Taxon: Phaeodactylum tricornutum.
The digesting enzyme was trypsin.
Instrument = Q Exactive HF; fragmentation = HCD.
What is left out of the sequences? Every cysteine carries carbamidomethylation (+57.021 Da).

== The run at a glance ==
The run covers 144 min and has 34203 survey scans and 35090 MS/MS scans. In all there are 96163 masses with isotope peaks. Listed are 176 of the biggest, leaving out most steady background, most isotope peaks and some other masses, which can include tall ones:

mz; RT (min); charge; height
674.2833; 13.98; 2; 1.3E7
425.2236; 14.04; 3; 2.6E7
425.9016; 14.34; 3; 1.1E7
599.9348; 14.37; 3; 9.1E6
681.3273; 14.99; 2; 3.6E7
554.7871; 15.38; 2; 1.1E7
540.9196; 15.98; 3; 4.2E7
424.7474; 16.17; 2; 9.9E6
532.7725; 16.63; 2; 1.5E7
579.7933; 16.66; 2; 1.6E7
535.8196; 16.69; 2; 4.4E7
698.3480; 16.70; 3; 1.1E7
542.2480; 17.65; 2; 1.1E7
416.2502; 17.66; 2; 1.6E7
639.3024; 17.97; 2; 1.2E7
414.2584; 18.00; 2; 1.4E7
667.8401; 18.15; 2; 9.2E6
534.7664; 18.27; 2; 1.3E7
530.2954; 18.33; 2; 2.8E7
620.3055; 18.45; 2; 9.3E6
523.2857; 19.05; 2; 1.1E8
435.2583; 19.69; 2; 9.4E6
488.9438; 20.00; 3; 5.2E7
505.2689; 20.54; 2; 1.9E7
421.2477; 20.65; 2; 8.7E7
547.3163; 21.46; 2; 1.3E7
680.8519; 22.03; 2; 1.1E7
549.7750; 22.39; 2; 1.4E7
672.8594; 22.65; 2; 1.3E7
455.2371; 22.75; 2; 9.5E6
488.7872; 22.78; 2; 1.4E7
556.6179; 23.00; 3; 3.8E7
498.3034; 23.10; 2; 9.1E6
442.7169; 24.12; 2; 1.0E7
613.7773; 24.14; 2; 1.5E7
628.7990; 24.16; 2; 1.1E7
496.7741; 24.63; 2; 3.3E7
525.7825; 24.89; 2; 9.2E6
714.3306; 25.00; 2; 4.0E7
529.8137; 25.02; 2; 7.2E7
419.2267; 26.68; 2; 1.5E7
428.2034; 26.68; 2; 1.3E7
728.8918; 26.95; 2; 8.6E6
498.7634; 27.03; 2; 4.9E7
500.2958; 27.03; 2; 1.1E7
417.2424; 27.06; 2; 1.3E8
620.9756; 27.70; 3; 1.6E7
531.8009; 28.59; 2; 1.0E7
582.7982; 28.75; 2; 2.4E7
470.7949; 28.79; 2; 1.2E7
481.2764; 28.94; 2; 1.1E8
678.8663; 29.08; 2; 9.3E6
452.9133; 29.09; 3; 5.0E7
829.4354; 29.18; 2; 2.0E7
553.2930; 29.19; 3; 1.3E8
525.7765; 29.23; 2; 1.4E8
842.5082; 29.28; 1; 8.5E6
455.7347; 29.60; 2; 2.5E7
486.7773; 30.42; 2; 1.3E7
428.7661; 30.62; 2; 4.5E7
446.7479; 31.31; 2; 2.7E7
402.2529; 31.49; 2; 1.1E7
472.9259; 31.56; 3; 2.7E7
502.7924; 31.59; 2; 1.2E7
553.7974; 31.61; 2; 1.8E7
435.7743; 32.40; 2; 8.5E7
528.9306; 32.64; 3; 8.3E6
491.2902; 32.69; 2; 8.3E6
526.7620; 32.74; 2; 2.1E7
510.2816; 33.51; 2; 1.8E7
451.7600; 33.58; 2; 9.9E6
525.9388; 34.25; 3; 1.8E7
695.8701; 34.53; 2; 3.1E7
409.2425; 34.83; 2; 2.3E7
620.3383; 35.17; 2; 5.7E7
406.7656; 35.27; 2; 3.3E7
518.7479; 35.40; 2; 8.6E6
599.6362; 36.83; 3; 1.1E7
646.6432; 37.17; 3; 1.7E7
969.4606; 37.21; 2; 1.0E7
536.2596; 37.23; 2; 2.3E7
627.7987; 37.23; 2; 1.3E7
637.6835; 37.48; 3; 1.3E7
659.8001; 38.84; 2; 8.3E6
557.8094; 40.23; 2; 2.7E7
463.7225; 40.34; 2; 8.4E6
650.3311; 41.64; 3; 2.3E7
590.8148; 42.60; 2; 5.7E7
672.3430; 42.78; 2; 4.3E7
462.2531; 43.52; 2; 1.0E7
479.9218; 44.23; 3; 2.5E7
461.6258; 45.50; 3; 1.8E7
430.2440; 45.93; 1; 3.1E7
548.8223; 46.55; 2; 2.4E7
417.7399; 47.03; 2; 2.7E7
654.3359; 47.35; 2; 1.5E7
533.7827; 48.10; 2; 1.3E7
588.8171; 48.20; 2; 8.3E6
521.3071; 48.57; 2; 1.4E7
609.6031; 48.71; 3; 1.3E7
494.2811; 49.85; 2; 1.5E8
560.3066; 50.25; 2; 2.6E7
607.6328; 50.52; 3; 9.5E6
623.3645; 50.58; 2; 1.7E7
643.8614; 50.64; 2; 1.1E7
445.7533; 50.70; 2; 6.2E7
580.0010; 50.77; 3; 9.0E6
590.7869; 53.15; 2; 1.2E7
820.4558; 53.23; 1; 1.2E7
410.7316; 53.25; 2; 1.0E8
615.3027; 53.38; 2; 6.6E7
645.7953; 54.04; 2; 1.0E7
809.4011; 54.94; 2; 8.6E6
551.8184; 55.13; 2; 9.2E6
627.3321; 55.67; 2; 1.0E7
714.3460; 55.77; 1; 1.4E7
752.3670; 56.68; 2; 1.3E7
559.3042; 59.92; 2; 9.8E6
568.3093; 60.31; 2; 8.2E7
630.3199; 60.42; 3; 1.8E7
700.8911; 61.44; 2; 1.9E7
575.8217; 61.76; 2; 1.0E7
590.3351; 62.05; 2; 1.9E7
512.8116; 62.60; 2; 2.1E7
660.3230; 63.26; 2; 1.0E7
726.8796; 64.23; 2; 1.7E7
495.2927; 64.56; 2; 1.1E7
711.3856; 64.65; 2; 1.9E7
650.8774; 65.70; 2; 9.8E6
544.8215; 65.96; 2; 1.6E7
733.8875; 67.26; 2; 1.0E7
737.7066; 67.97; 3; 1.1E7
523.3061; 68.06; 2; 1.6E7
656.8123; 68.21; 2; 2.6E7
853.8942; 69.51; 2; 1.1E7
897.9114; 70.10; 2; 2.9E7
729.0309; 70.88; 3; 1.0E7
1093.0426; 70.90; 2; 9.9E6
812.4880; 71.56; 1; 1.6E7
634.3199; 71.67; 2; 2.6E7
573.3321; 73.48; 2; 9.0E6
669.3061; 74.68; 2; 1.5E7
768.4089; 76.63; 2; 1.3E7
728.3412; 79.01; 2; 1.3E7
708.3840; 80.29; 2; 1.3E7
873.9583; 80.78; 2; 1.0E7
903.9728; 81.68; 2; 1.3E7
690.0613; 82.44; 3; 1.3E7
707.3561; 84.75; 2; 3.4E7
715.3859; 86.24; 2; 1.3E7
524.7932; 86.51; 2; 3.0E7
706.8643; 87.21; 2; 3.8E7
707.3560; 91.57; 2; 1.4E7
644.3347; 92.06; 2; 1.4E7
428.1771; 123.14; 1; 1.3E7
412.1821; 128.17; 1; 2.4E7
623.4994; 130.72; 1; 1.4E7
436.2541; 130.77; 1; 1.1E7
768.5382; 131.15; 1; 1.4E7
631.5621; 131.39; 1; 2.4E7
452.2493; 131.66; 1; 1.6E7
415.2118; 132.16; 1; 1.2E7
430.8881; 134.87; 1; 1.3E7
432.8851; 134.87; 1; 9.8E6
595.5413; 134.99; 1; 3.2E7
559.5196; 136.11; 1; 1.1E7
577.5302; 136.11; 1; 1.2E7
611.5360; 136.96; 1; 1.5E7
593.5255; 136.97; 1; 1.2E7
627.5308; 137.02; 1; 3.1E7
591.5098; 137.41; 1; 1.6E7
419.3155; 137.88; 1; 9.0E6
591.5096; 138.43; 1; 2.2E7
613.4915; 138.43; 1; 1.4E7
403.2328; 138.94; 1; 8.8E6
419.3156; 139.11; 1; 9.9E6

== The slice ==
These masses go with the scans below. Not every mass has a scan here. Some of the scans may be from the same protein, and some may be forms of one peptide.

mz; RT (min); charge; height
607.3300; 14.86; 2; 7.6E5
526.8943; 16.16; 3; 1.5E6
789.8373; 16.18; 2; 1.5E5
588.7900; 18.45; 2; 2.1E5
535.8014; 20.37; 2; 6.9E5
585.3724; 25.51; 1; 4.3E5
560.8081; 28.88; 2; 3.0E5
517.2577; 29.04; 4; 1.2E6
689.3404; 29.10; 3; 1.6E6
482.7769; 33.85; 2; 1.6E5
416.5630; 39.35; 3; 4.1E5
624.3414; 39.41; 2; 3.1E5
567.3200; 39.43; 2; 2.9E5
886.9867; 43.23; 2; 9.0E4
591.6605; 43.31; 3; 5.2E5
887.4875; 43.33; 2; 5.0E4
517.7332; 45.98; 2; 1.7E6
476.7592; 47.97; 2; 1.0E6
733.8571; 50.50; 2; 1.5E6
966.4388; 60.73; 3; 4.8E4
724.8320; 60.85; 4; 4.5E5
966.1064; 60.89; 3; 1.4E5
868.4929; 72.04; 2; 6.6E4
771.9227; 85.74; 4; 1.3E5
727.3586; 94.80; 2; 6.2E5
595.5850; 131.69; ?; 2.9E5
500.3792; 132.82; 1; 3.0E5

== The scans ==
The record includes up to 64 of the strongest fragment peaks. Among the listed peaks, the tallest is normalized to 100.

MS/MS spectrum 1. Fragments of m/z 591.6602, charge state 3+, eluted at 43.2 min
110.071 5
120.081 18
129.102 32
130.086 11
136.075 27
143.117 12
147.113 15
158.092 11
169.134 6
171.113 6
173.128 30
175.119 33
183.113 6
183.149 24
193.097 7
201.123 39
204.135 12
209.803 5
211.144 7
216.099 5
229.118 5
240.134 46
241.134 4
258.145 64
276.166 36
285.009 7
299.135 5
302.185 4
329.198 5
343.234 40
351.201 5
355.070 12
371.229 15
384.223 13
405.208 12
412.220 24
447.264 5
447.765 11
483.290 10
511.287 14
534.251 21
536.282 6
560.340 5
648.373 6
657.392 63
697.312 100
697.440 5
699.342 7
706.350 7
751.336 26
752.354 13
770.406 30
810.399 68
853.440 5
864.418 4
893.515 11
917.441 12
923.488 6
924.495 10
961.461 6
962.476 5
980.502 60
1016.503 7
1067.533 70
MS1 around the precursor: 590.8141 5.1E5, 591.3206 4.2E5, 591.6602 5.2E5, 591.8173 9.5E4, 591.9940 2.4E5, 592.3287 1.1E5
Fragment annotation: 129.102 -> y(1)-H2O, 130.086 -> y(1)-NH3, 147.113 -> y(1), 211.144 -> b(2)-NH3, 329.198 -> y(7) 2+, 560.340 -> y(6), 657.392 -> y(7), 770.406 -> b(8), 853.440 -> b(9)-CH4SO, 917.441 -> b(9), 1016.503 -> b(10)
Candidates:
  KVAEGVDAM(ox)VVPGSGLVK selected as M+1 (prob. 0.85)
  other (prob. 0.15)

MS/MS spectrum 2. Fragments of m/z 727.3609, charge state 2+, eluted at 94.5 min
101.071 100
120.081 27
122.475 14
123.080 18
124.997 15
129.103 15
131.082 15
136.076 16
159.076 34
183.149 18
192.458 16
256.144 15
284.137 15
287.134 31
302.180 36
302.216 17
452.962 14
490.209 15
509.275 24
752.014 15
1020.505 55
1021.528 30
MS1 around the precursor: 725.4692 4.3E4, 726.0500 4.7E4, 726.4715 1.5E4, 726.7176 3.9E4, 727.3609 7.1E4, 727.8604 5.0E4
Fragment annotation: 101.071 -> imm(Q), 120.081 -> imm(F), 129.103 -> y(1)-H2O, 131.082 -> a(2), 159.076 -> b(2), 287.134 -> b(3), 509.275 -> y(5), 1020.505 -> y(9)
Candidates:
  SAQFPWLDGASFK (prob. 0.90)

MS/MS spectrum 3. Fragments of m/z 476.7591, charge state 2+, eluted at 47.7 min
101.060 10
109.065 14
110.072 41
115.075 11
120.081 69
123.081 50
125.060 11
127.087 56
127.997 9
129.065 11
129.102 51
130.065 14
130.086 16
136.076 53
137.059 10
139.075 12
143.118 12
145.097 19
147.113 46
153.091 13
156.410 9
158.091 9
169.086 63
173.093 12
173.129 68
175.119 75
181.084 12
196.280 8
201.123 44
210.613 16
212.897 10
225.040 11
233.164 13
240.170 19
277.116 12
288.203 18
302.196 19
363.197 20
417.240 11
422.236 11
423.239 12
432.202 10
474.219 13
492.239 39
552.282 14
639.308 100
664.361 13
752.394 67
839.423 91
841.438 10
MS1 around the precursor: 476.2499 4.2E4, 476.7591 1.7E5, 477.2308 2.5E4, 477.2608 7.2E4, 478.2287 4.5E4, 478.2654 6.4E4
Fragment annotation: 120.081 -> imm(F), 158.091 -> y(1)-NH3, 173.129 -> a(2), 175.119 -> y(1), 201.123 -> b(2), 277.116 -> internal-FE, 363.197 -> y(3), 492.239 -> y(4), 639.308 -> y(5), 752.394 -> y(6), 839.423 -> y(7)
Candidates:
  ISLFETSR (prob. 0.99)

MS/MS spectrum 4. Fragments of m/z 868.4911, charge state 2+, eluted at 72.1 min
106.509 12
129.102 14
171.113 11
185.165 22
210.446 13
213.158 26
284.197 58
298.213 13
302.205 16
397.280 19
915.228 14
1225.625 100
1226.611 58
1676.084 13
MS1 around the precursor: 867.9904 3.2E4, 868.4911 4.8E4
Fragment annotation: 171.113 -> internal-VA, 185.165 -> a(2), 213.158 -> b(2), 284.197 -> b(3), 298.213 -> internal-ALL, 397.280 -> b(4), 1225.625 -> y(11)
Candidates:
  LVALLPEGQQTPEALR selected as M+1 (prob. 0.90)

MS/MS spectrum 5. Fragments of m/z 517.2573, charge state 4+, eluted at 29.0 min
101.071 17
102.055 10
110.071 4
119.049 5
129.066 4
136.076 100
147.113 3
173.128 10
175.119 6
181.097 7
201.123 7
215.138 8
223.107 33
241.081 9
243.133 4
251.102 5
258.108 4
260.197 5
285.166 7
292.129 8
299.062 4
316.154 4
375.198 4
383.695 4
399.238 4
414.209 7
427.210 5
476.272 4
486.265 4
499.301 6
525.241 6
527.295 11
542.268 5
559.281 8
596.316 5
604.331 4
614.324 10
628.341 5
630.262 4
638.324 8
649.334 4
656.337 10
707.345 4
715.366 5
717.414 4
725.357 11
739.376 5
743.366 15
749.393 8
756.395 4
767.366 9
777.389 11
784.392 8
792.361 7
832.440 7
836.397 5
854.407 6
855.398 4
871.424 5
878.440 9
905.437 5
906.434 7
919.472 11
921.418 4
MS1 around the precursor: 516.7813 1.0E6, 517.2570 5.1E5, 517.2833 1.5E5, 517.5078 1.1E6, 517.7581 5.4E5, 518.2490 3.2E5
Fragment annotation: 110.071 -> imm(H), 175.119 -> y(1), 181.097 -> y(3) 2+, 223.107 -> y(4)-NH3 2+, 559.281 -> y(5), 630.262 -> b(5)
Candidates:
  RPDCTLVTVDHNVPTADR (prob. 0.60)
  other (prob. 0.40)

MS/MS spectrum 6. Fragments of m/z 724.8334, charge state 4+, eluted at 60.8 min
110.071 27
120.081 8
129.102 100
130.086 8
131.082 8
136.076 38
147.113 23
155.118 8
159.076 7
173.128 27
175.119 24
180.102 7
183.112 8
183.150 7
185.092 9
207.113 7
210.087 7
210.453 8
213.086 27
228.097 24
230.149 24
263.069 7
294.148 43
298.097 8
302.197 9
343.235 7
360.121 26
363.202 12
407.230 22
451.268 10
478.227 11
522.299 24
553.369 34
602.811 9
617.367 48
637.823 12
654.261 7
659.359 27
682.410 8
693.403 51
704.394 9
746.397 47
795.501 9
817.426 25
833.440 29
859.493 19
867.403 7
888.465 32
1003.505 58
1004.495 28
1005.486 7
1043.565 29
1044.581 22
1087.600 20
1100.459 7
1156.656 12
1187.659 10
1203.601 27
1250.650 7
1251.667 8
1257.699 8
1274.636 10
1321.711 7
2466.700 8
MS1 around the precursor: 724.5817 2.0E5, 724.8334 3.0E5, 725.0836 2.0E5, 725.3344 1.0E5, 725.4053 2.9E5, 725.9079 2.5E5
Fragment annotation: 110.071 -> imm(H), 131.082 -> a(2), 136.076 -> imm(Y), 159.076 -> b(2), 175.119 -> y(1), 228.097 -> b(3)-H2O, 360.121 -> internal-PDM(ox), 451.268 -> y(3), 522.299 -> y(4), 637.823 -> y(12) 2+, 659.359 -> y(5), 746.397 -> y(6), 817.426 -> y(7), 888.465 -> y(8), 1003.505 -> y(9), 1203.601 -> y(11), 1274.636 -> y(12)
Candidates:
  GTSIICHNESPDM(ox)YASIDAASHALYR selected as M+1 (prob. 0.80)
  GTSIICHN(deam)ESPDM(ox)YASIDAASHALYR (prob. 0.10)
Either deamidation, or the instrument picked a heavier isotope.

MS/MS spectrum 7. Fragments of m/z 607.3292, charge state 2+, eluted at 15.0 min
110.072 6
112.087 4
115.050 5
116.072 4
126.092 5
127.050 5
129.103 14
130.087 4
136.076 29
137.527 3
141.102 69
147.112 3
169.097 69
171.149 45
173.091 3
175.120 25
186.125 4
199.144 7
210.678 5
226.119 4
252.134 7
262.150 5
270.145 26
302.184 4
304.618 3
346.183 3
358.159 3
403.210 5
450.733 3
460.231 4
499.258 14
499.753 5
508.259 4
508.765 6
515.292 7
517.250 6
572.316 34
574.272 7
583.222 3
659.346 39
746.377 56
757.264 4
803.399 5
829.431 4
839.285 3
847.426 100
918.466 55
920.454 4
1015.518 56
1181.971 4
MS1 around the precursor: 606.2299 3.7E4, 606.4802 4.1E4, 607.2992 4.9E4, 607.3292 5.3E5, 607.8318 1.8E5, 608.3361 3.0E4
Fragment annotation: 112.087 -> imm(R-NH3), 115.050 -> internal-GG, 141.102 -> internal-PA-CO, 169.097 -> internal-PA, 171.149 -> a(2), 173.091 -> internal-AT, 175.120 -> y(1), 199.144 -> b(2), 252.134 -> internal-PAT-H2O, 262.150 -> y(2), 270.145 -> internal-PAT, 450.733 -> y(10)-H2O 2+, 499.258 -> y(11)-H2O 2+, 499.753 -> y(11)-NH3 2+, 508.259 -> y(11) 2+, 515.292 -> y(5), 572.316 -> y(6), 659.346 -> y(7), 746.377 -> y(8), 847.426 -> y(9), 918.466 -> y(10), 1015.518 -> y(11)
Candidates:
  VVPATSSGGPVSR (prob. 0.99)

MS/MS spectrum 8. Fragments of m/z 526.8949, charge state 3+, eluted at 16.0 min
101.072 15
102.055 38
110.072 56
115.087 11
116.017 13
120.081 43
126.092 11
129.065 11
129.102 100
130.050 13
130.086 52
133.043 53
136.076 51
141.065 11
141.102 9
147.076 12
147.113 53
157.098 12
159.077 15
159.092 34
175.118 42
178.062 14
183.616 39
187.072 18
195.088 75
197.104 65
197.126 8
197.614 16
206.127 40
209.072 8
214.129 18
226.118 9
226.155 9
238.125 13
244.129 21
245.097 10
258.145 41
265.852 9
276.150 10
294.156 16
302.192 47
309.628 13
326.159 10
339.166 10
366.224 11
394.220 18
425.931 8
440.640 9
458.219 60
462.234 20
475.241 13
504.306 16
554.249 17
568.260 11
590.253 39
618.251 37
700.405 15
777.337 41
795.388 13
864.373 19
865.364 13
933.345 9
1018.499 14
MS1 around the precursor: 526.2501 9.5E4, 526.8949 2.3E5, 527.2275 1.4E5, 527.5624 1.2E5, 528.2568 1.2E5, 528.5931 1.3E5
Fragment annotation: 102.055 -> imm(E), 129.102 -> y(1)-H2O, 130.086 -> y(1)-NH3, 133.043 -> imm(C(cam)), 147.113 -> y(1), 159.092 -> imm(W), 197.104 -> b(2)-NH3, 214.129 -> b(2), 258.145 -> y(2)-H2O, 276.150 -> y(2), 294.156 -> b(3)-NH3, 309.628 -> b(5) 2+, 394.220 -> b(4)-CH4SO, 458.219 -> b(4), 462.234 -> y(3), 554.249 -> b(5)-CH4SO, 590.253 -> a(5), 618.251 -> b(5), 777.337 -> y(6), 864.373 -> y(7)
Candidates:
  GRPM(ox)CPSGEEWEK (prob. 0.99)

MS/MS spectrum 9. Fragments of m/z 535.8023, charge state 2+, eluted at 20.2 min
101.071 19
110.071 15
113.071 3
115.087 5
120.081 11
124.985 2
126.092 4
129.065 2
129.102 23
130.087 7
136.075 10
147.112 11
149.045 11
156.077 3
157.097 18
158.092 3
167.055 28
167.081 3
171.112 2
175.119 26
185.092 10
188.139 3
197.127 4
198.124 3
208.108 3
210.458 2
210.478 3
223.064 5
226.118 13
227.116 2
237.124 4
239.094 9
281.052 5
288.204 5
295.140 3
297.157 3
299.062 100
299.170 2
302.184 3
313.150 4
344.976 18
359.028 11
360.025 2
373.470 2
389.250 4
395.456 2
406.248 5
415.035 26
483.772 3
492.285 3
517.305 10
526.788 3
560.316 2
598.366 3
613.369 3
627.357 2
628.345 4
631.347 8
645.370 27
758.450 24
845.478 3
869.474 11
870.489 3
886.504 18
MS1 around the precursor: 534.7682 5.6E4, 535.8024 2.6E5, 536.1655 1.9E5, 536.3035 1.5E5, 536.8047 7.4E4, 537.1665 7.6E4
Fragment annotation: 101.071 -> imm(Q), 157.097 -> a(2), 158.092 -> y(1)-NH3, 167.081 -> b(2)-H2O, 175.119 -> y(1), 185.092 -> b(2), 288.204 -> y(2), 295.140 -> b(3)-H2O, 313.150 -> b(3), 389.250 -> y(3), 483.772 -> y(8)-NH3 2+, 492.285 -> y(8) 2+, 517.305 -> y(4), 627.357 -> y(5)-H2O, 628.345 -> y(5)-NH3, 645.370 -> y(5), 758.450 -> y(6), 869.474 -> y(7)-NH3, 886.504 -> y(7)
Candidates:
  SPQIQQTLR (prob. 0.99)

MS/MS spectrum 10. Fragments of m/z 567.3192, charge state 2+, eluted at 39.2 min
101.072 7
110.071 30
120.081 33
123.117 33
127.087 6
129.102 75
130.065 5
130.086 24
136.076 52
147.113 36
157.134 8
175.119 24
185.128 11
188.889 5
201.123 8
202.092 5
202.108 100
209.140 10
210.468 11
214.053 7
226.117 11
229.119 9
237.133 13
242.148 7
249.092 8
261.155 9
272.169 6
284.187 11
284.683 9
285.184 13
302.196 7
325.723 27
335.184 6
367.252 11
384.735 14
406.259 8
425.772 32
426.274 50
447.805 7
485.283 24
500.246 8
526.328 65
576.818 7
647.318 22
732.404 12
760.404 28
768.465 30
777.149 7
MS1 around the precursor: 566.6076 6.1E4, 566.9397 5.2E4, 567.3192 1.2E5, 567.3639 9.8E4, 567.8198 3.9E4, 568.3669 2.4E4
Fragment annotation: 120.081 -> imm(F), 129.102 -> y(1)-H2O, 130.086 -> y(1)-NH3, 147.113 -> y(1), 261.155 -> y(2), 500.246 -> b(4), 647.318 -> b(5), 732.404 -> a(6), 760.404 -> b(6)
Candidates:
  LRDDFILNK (prob. 0.98)

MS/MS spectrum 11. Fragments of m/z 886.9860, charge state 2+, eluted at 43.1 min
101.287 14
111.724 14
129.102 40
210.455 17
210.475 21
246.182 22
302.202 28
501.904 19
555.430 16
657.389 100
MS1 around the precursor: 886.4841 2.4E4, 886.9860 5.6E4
Fragment annotation: 129.102 -> y(1)-H2O, 246.182 -> y(2), 657.389 -> y(7)
Candidates:
  KVAEGVDAM(ox)VVPGSGLVK selected as M+1 (prob. 0.60)
  other (prob. 0.40)

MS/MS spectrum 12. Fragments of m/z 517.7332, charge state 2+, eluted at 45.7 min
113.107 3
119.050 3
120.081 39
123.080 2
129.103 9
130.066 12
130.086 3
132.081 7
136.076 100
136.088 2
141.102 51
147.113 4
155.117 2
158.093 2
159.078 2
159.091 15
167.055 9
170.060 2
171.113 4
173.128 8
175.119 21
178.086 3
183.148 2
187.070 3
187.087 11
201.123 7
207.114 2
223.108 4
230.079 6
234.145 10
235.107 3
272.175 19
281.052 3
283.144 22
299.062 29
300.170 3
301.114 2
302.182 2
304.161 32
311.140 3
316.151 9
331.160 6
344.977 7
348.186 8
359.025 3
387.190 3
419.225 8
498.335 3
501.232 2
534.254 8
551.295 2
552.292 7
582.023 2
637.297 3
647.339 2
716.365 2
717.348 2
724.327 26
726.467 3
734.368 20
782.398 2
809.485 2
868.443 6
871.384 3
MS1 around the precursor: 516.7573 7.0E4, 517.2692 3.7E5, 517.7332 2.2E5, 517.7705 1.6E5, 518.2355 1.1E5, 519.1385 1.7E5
Fragment annotation: 120.081 -> imm(F), 136.076 -> imm(Y), 158.093 -> y(1)-NH3, 159.078 -> internal-AD-CO, 175.119 -> y(1), 187.070 -> internal-AD, 207.114 -> internal-FS-CO, 235.107 -> internal-FS, 283.144 -> a(2), 304.161 -> y(2), 311.140 -> b(2), 637.297 -> y(5), 724.327 -> y(6)
Candidates:
  YFSFADER (prob. 0.98)
Likely interfering peptide: LWSLDANSK, 2+, precursor 517.27. Ions: 147.113 -> y(1), 234.145 -> y(2), 300.170 -> b(2), 348.186 -> y(3), 419.225 -> y(4), 534.254 -> y(5), 647.339 -> y(6), 734.368 -> y(7)

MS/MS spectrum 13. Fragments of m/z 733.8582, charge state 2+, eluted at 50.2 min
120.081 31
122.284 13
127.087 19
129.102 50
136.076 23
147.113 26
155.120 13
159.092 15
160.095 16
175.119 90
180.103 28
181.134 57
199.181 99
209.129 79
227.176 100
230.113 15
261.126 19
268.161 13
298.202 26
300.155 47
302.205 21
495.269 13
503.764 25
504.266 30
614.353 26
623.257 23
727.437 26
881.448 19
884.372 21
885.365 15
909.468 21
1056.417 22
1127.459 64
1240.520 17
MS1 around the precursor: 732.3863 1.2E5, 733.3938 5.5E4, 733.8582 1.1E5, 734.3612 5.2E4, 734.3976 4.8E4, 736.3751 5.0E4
Fragment annotation: 120.081 -> imm(F), 175.119 -> y(1), 199.181 -> a(2), 227.176 -> b(2), 623.257 -> y(6), 884.372 -> y(8), 1056.417 -> y(10), 1127.459 -> y(11)
Candidates:
  ILIAGDNFGCGSSR (prob. 0.90)

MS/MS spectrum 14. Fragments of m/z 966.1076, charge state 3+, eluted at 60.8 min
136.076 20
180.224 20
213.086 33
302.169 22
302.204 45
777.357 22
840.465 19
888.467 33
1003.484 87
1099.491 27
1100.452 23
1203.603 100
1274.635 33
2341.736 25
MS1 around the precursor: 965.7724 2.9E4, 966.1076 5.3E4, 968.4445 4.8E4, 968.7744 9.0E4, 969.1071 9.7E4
Fragment annotation: 136.076 -> imm(Y), 213.086 -> internal-PD, 302.169 -> internal-TSI, 888.467 -> y(8), 1003.484 -> y(9), 1099.491 -> b(10), 1203.603 -> y(11), 1274.635 -> y(12)
Candidates:
  GTSIICHNESPDM(ox)YASIDAASHALYR selected as M+1 (prob. 0.60)
  other (prob. 0.40)

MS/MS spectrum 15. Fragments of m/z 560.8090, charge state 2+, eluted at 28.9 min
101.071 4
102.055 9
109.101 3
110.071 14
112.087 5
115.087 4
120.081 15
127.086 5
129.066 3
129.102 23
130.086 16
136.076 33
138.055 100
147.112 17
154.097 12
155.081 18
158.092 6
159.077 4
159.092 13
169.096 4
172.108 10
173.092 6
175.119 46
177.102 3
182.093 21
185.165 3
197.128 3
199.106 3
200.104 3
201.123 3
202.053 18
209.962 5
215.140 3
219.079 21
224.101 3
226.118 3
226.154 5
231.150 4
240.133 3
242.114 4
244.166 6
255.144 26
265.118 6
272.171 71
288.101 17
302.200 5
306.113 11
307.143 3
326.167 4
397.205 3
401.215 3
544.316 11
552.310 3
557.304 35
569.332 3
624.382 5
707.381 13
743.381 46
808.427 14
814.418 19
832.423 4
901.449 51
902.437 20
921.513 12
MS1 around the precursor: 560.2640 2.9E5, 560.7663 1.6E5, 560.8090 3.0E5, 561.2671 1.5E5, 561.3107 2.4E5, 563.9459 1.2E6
Fragment annotation: 101.071 -> a(1), 112.087 -> imm(R-NH3), 136.076 -> imm(Y), 158.092 -> y(1)-NH3, 172.108 -> a(2), 175.119 -> y(1), 182.093 -> b(2)-H2O, 200.104 -> b(2), 397.205 -> b(4)-NH3, 544.316 -> y(4), 707.381 -> y(5), 808.427 -> y(6), 921.513 -> y(7)
Candidates:
  QAITYLQQR (prob. 0.99)
Likely interfering peptide: AM(ox)SAWGVEPR, 2+, precursor 560.27. Ions: 219.079 -> b(2), 272.171 -> y(2), 306.113 -> b(3), 401.215 -> y(3), 557.304 -> y(5), 743.381 -> y(6), 814.418 -> y(7), 901.449 -> y(8)

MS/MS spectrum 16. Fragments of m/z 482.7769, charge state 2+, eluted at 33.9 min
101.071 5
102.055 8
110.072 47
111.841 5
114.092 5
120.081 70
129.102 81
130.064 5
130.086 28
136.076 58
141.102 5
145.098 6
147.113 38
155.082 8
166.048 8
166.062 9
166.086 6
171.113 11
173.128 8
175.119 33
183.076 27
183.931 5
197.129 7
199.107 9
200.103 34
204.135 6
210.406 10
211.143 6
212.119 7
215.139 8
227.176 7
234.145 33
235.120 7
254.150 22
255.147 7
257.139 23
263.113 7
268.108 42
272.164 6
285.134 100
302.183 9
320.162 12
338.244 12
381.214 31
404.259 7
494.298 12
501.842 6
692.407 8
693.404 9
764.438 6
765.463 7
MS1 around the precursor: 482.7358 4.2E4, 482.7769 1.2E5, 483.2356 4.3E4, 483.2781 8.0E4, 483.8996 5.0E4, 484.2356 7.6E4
Fragment annotation: 101.071 -> imm(Q), 120.081 -> imm(F), 129.102 -> y(1)-H2O, 130.086 -> y(1)-NH3, 147.113 -> y(1), 183.076 -> b(2)-NH3, 200.103 -> b(2), 234.145 -> y(2), 381.214 -> y(3), 494.298 -> y(4)
Candidates:
  AQATVLFSK (prob. 0.99)

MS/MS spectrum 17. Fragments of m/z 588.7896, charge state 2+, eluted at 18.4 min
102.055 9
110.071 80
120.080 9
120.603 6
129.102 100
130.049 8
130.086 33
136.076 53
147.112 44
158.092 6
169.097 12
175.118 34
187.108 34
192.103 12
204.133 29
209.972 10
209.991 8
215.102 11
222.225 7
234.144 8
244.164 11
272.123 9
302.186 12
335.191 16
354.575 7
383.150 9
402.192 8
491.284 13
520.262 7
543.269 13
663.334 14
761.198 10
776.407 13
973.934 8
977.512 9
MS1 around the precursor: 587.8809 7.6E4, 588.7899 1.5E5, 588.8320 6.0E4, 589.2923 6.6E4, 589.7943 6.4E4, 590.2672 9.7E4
Fragment annotation: 102.055 -> imm(E), 129.102 -> y(1)-H2O, 130.086 -> y(1)-NH3, 147.112 -> y(1), 187.108 -> a(2), 215.102 -> b(2), 234.144 -> y(2), 272.123 -> b(3), 335.191 -> y(3), 491.284 -> y(5), 663.334 -> y(7), 776.407 -> y(8)
Candidates:
  VDGELGDGVTSK (prob. 0.99)

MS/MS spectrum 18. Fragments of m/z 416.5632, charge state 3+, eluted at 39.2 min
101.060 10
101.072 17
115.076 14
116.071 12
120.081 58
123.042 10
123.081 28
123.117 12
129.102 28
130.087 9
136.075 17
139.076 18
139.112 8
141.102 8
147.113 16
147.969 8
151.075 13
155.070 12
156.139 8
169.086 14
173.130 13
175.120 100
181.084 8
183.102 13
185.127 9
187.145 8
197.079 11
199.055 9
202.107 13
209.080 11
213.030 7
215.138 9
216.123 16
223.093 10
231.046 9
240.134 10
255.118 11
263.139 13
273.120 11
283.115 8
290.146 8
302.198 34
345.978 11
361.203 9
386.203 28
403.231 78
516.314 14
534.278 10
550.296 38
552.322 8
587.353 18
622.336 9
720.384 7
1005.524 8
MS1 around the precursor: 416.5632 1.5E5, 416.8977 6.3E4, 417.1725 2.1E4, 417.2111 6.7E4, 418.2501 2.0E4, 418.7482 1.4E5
Fragment annotation: 101.072 -> imm(Q), 120.081 -> b(2)-H2O 2+, 175.120 -> y(1), 240.134 -> b(2)-NH3, 273.120 -> y(2)-NH3, 290.146 -> y(2), 386.203 -> b(3), 403.231 -> y(3), 516.314 -> y(4), 587.353 -> y(5)
Candidates:
  KQEFQAILDR (prob. 0.99)

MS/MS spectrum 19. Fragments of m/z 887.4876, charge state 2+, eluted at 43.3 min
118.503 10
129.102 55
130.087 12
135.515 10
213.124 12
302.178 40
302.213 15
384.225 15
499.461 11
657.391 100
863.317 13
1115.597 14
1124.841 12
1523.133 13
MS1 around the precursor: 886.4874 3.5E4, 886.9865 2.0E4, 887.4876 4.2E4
Fragment annotation: 129.102 -> y(1)-H2O, 130.087 -> y(1)-NH3, 657.391 -> y(7), 1115.597 -> b(11)
Candidates:
  KVAEGVDAM(ox)VVPGSGLVK selected as M+2 (prob. 0.60)
  other (prob. 0.40)

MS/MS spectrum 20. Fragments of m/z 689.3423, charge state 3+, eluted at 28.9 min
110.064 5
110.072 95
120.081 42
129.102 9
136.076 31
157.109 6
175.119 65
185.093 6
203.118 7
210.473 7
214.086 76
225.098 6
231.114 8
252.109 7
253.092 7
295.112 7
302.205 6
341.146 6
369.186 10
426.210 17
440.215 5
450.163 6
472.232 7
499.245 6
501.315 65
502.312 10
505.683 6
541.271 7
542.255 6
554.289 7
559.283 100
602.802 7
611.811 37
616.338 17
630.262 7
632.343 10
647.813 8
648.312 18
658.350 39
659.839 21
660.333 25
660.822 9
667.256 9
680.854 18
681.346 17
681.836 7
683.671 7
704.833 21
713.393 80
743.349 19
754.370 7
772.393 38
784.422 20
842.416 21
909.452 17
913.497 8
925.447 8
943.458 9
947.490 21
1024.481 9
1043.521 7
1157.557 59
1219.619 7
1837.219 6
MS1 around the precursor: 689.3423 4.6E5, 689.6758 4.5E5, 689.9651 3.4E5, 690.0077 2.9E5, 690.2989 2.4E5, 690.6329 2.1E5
Fragment annotation: 110.072 -> imm(H), 157.109 -> y(1)-H2O, 175.119 -> y(1), 225.098 -> internal-DH-CO, 252.109 -> internal-HN, 253.092 -> internal-DH, 369.186 -> b(3), 472.232 -> b(8) 2+, 541.271 -> y(5)-H2O, 542.255 -> y(5)-NH3, 559.283 -> y(5), 630.262 -> b(5), 647.813 -> b(11) 2+, 658.350 -> y(6), 683.671 -> prec-NH3 3+, 704.833 -> b(12) 2+, 743.349 -> b(6), 754.370 -> b(13) 2+, 772.393 -> y(7), 842.416 -> b(7), 909.452 -> y(8), 925.447 -> b(8)-H2O, 943.458 -> b(8), 1024.481 -> y(9), 1157.557 -> b(10)
Candidates:
  RPDCTLVTVDHNVPTADR (prob. 0.99)

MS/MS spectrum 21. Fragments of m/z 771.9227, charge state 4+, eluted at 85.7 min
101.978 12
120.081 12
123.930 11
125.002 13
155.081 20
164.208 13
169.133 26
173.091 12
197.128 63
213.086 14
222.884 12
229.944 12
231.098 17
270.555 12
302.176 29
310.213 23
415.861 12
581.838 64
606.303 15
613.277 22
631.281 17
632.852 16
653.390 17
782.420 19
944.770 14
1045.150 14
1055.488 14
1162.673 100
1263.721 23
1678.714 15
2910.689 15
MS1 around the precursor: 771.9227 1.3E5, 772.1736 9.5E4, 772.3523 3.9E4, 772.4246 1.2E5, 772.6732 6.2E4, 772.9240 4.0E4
Fragment annotation: 155.081 -> b(2)-H2O, 169.133 -> internal-VP-CO, 173.091 -> b(2), 197.128 -> internal-VP, 213.086 -> internal-TE-H2O, 231.098 -> internal-TE, 310.213 -> internal-PVI, 581.838 -> y(10) 2+, 613.277 -> b(6)-H2O, 631.281 -> b(6), 653.390 -> y(5), 782.420 -> y(6), 1162.673 -> y(10), 1263.721 -> y(11)
Candidates:
  ATETEVPVIINGQNIELTPALVEHVNKR (prob. 0.60)
  other (prob. 0.40)

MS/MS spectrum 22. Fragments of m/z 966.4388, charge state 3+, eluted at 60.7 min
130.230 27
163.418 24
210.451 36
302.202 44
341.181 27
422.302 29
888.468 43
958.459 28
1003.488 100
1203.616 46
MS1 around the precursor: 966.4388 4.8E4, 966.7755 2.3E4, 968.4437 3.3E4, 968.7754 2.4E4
Fragment annotation: 341.181 -> b(4)-H2O, 888.468 -> y(8), 1003.488 -> y(9), 1203.616 -> y(11)
Candidates:
  GTSIICHNESPDM(ox)YASIDAASHALYR selected as M+2 (prob. 0.50)
  GTSIICHN(deam)ESPDM(ox)YASIDAASHALYR selected as M+1 (prob. 0.10)
  other (prob. 0.40)
Either deamidation, or the instrument picked a heavier isotope.

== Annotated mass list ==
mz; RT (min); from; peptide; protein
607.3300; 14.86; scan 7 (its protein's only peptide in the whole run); VVPATSSGGPVSR; Pirin N-terminal domain-containing protein (A0A8J9S529) (rests on one peptide)
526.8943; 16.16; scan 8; GRPM(ox)CPSGEEWEK; 3-isopropylmalate dehydratase (B7FPZ8)
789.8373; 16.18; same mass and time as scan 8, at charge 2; GRPM(ox)CPSGEEWEK; 3-isopropylmalate dehydratase (B7FPZ8)
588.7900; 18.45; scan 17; VDGELGDGVTSK; 3-isopropylmalate dehydratase (B7FPZ8)
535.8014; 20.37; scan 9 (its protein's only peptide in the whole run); SPQIQQTLR; RPN13 DEUBAD domain-containing protein (A0A8J9SR81) (rests on one peptide)
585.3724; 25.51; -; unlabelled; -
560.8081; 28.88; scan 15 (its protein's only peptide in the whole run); QAITYLQQR; C-terminal processing peptidase (B7GBC3) (rests on one peptide)
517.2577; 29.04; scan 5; RPDCTLVTVDHNVPTADR (uncertain); 3-isopropylmalate dehydratase (B7FPZ8), if the peptide is right
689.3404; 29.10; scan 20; RPDCTLVTVDHNVPTADR; 3-isopropylmalate dehydratase (B7FPZ8)
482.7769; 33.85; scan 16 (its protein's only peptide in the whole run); AQATVLFSK; J domain-containing protein (A0A8J9TAW6) (rests on one peptide)
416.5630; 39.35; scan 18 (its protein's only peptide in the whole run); KQEFQAILDR; Uncharacterized protein (A0A8J9X5W0) (rests on one peptide)
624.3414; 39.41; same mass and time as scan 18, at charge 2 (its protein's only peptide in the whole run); KQEFQAILDR; Uncharacterized protein (A0A8J9X5W0) (rests on one peptide)
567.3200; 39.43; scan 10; LRDDFILNK; 3-isopropylmalate dehydratase (B7FPZ8)
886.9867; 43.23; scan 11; KVAEGVDAM(ox)VVPGSGLVK selected as M+1 (uncertain); 3-isopropylmalate dehydratase (B7FPZ8), if the peptide is right
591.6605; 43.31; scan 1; KVAEGVDAM(ox)VVPGSGLVK selected as M+1; 3-isopropylmalate dehydratase (B7FPZ8)
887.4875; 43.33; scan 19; KVAEGVDAM(ox)VVPGSGLVK selected as M+2 (uncertain); 3-isopropylmalate dehydratase (B7FPZ8), if the peptide is right
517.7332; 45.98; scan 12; YFSFADER; 3-isopropylmalate dehydratase (B7FPZ8)
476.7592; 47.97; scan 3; ISLFETSR; 3-isopropylmalate dehydratase (B7FPZ8)
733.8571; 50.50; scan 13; ILIAGDNFGCGSSR; 3-isopropylmalate dehydratase (B7FPZ8)
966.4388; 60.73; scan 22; GTSIICHNESPDM(ox)YASIDAASHALYR selected as M+2 (uncertain); Sigma 54 modulation/S30EA ribosomal protein C-terminal domain-containing protein (B7GE66), if the peptide is right
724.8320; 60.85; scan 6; GTSIICHNESPDM(ox)YASIDAASHALYR selected as M+1 (uncertain); Sigma 54 modulation/S30EA ribosomal protein C-terminal domain-containing protein (B7GE66)
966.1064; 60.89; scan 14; GTSIICHNESPDM(ox)YASIDAASHALYR selected as M+1 (uncertain); Sigma 54 modulation/S30EA ribosomal protein C-terminal domain-containing protein (B7GE66), if the peptide is right
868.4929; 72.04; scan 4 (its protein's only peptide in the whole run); LVALLPEGQQTPEALR selected as M+1; RPN13 DEUBAD domain-containing protein (A0A8J9SR81) (rests on one peptide)
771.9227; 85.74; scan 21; ATETEVPVIINGQNIELTPALVEHVNKR (uncertain); Sigma 54 modulation/S30EA ribosomal protein C-terminal domain-containing protein (B7GE66), if the peptide is right
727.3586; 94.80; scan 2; SAQFPWLDGASFK; 3-isopropylmalate dehydratase (B7FPZ8)
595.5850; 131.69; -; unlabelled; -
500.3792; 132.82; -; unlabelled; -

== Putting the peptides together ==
- Scans 1, 2, 3, 8, 10, 12, 13, 17 and 20: 9 peptides of 3-isopropylmalate dehydratase (PHATRDRAFT_24772, B7FPZ8). These scans cover residues 90-107, 140-147, 213-224, 288-300, 410-427, 628-636, 644-657 and 760-780 of its 801 residues. Scans 5, 11 and 19 may belong here too.
- Scans 4 and 9: 2 peptides of RPN13 DEUBAD domain-containing protein (PTTT1_LOCUS34439, A0A8J9SR81). These scans cover residues 287-302 and 307-315 of its 384 residues.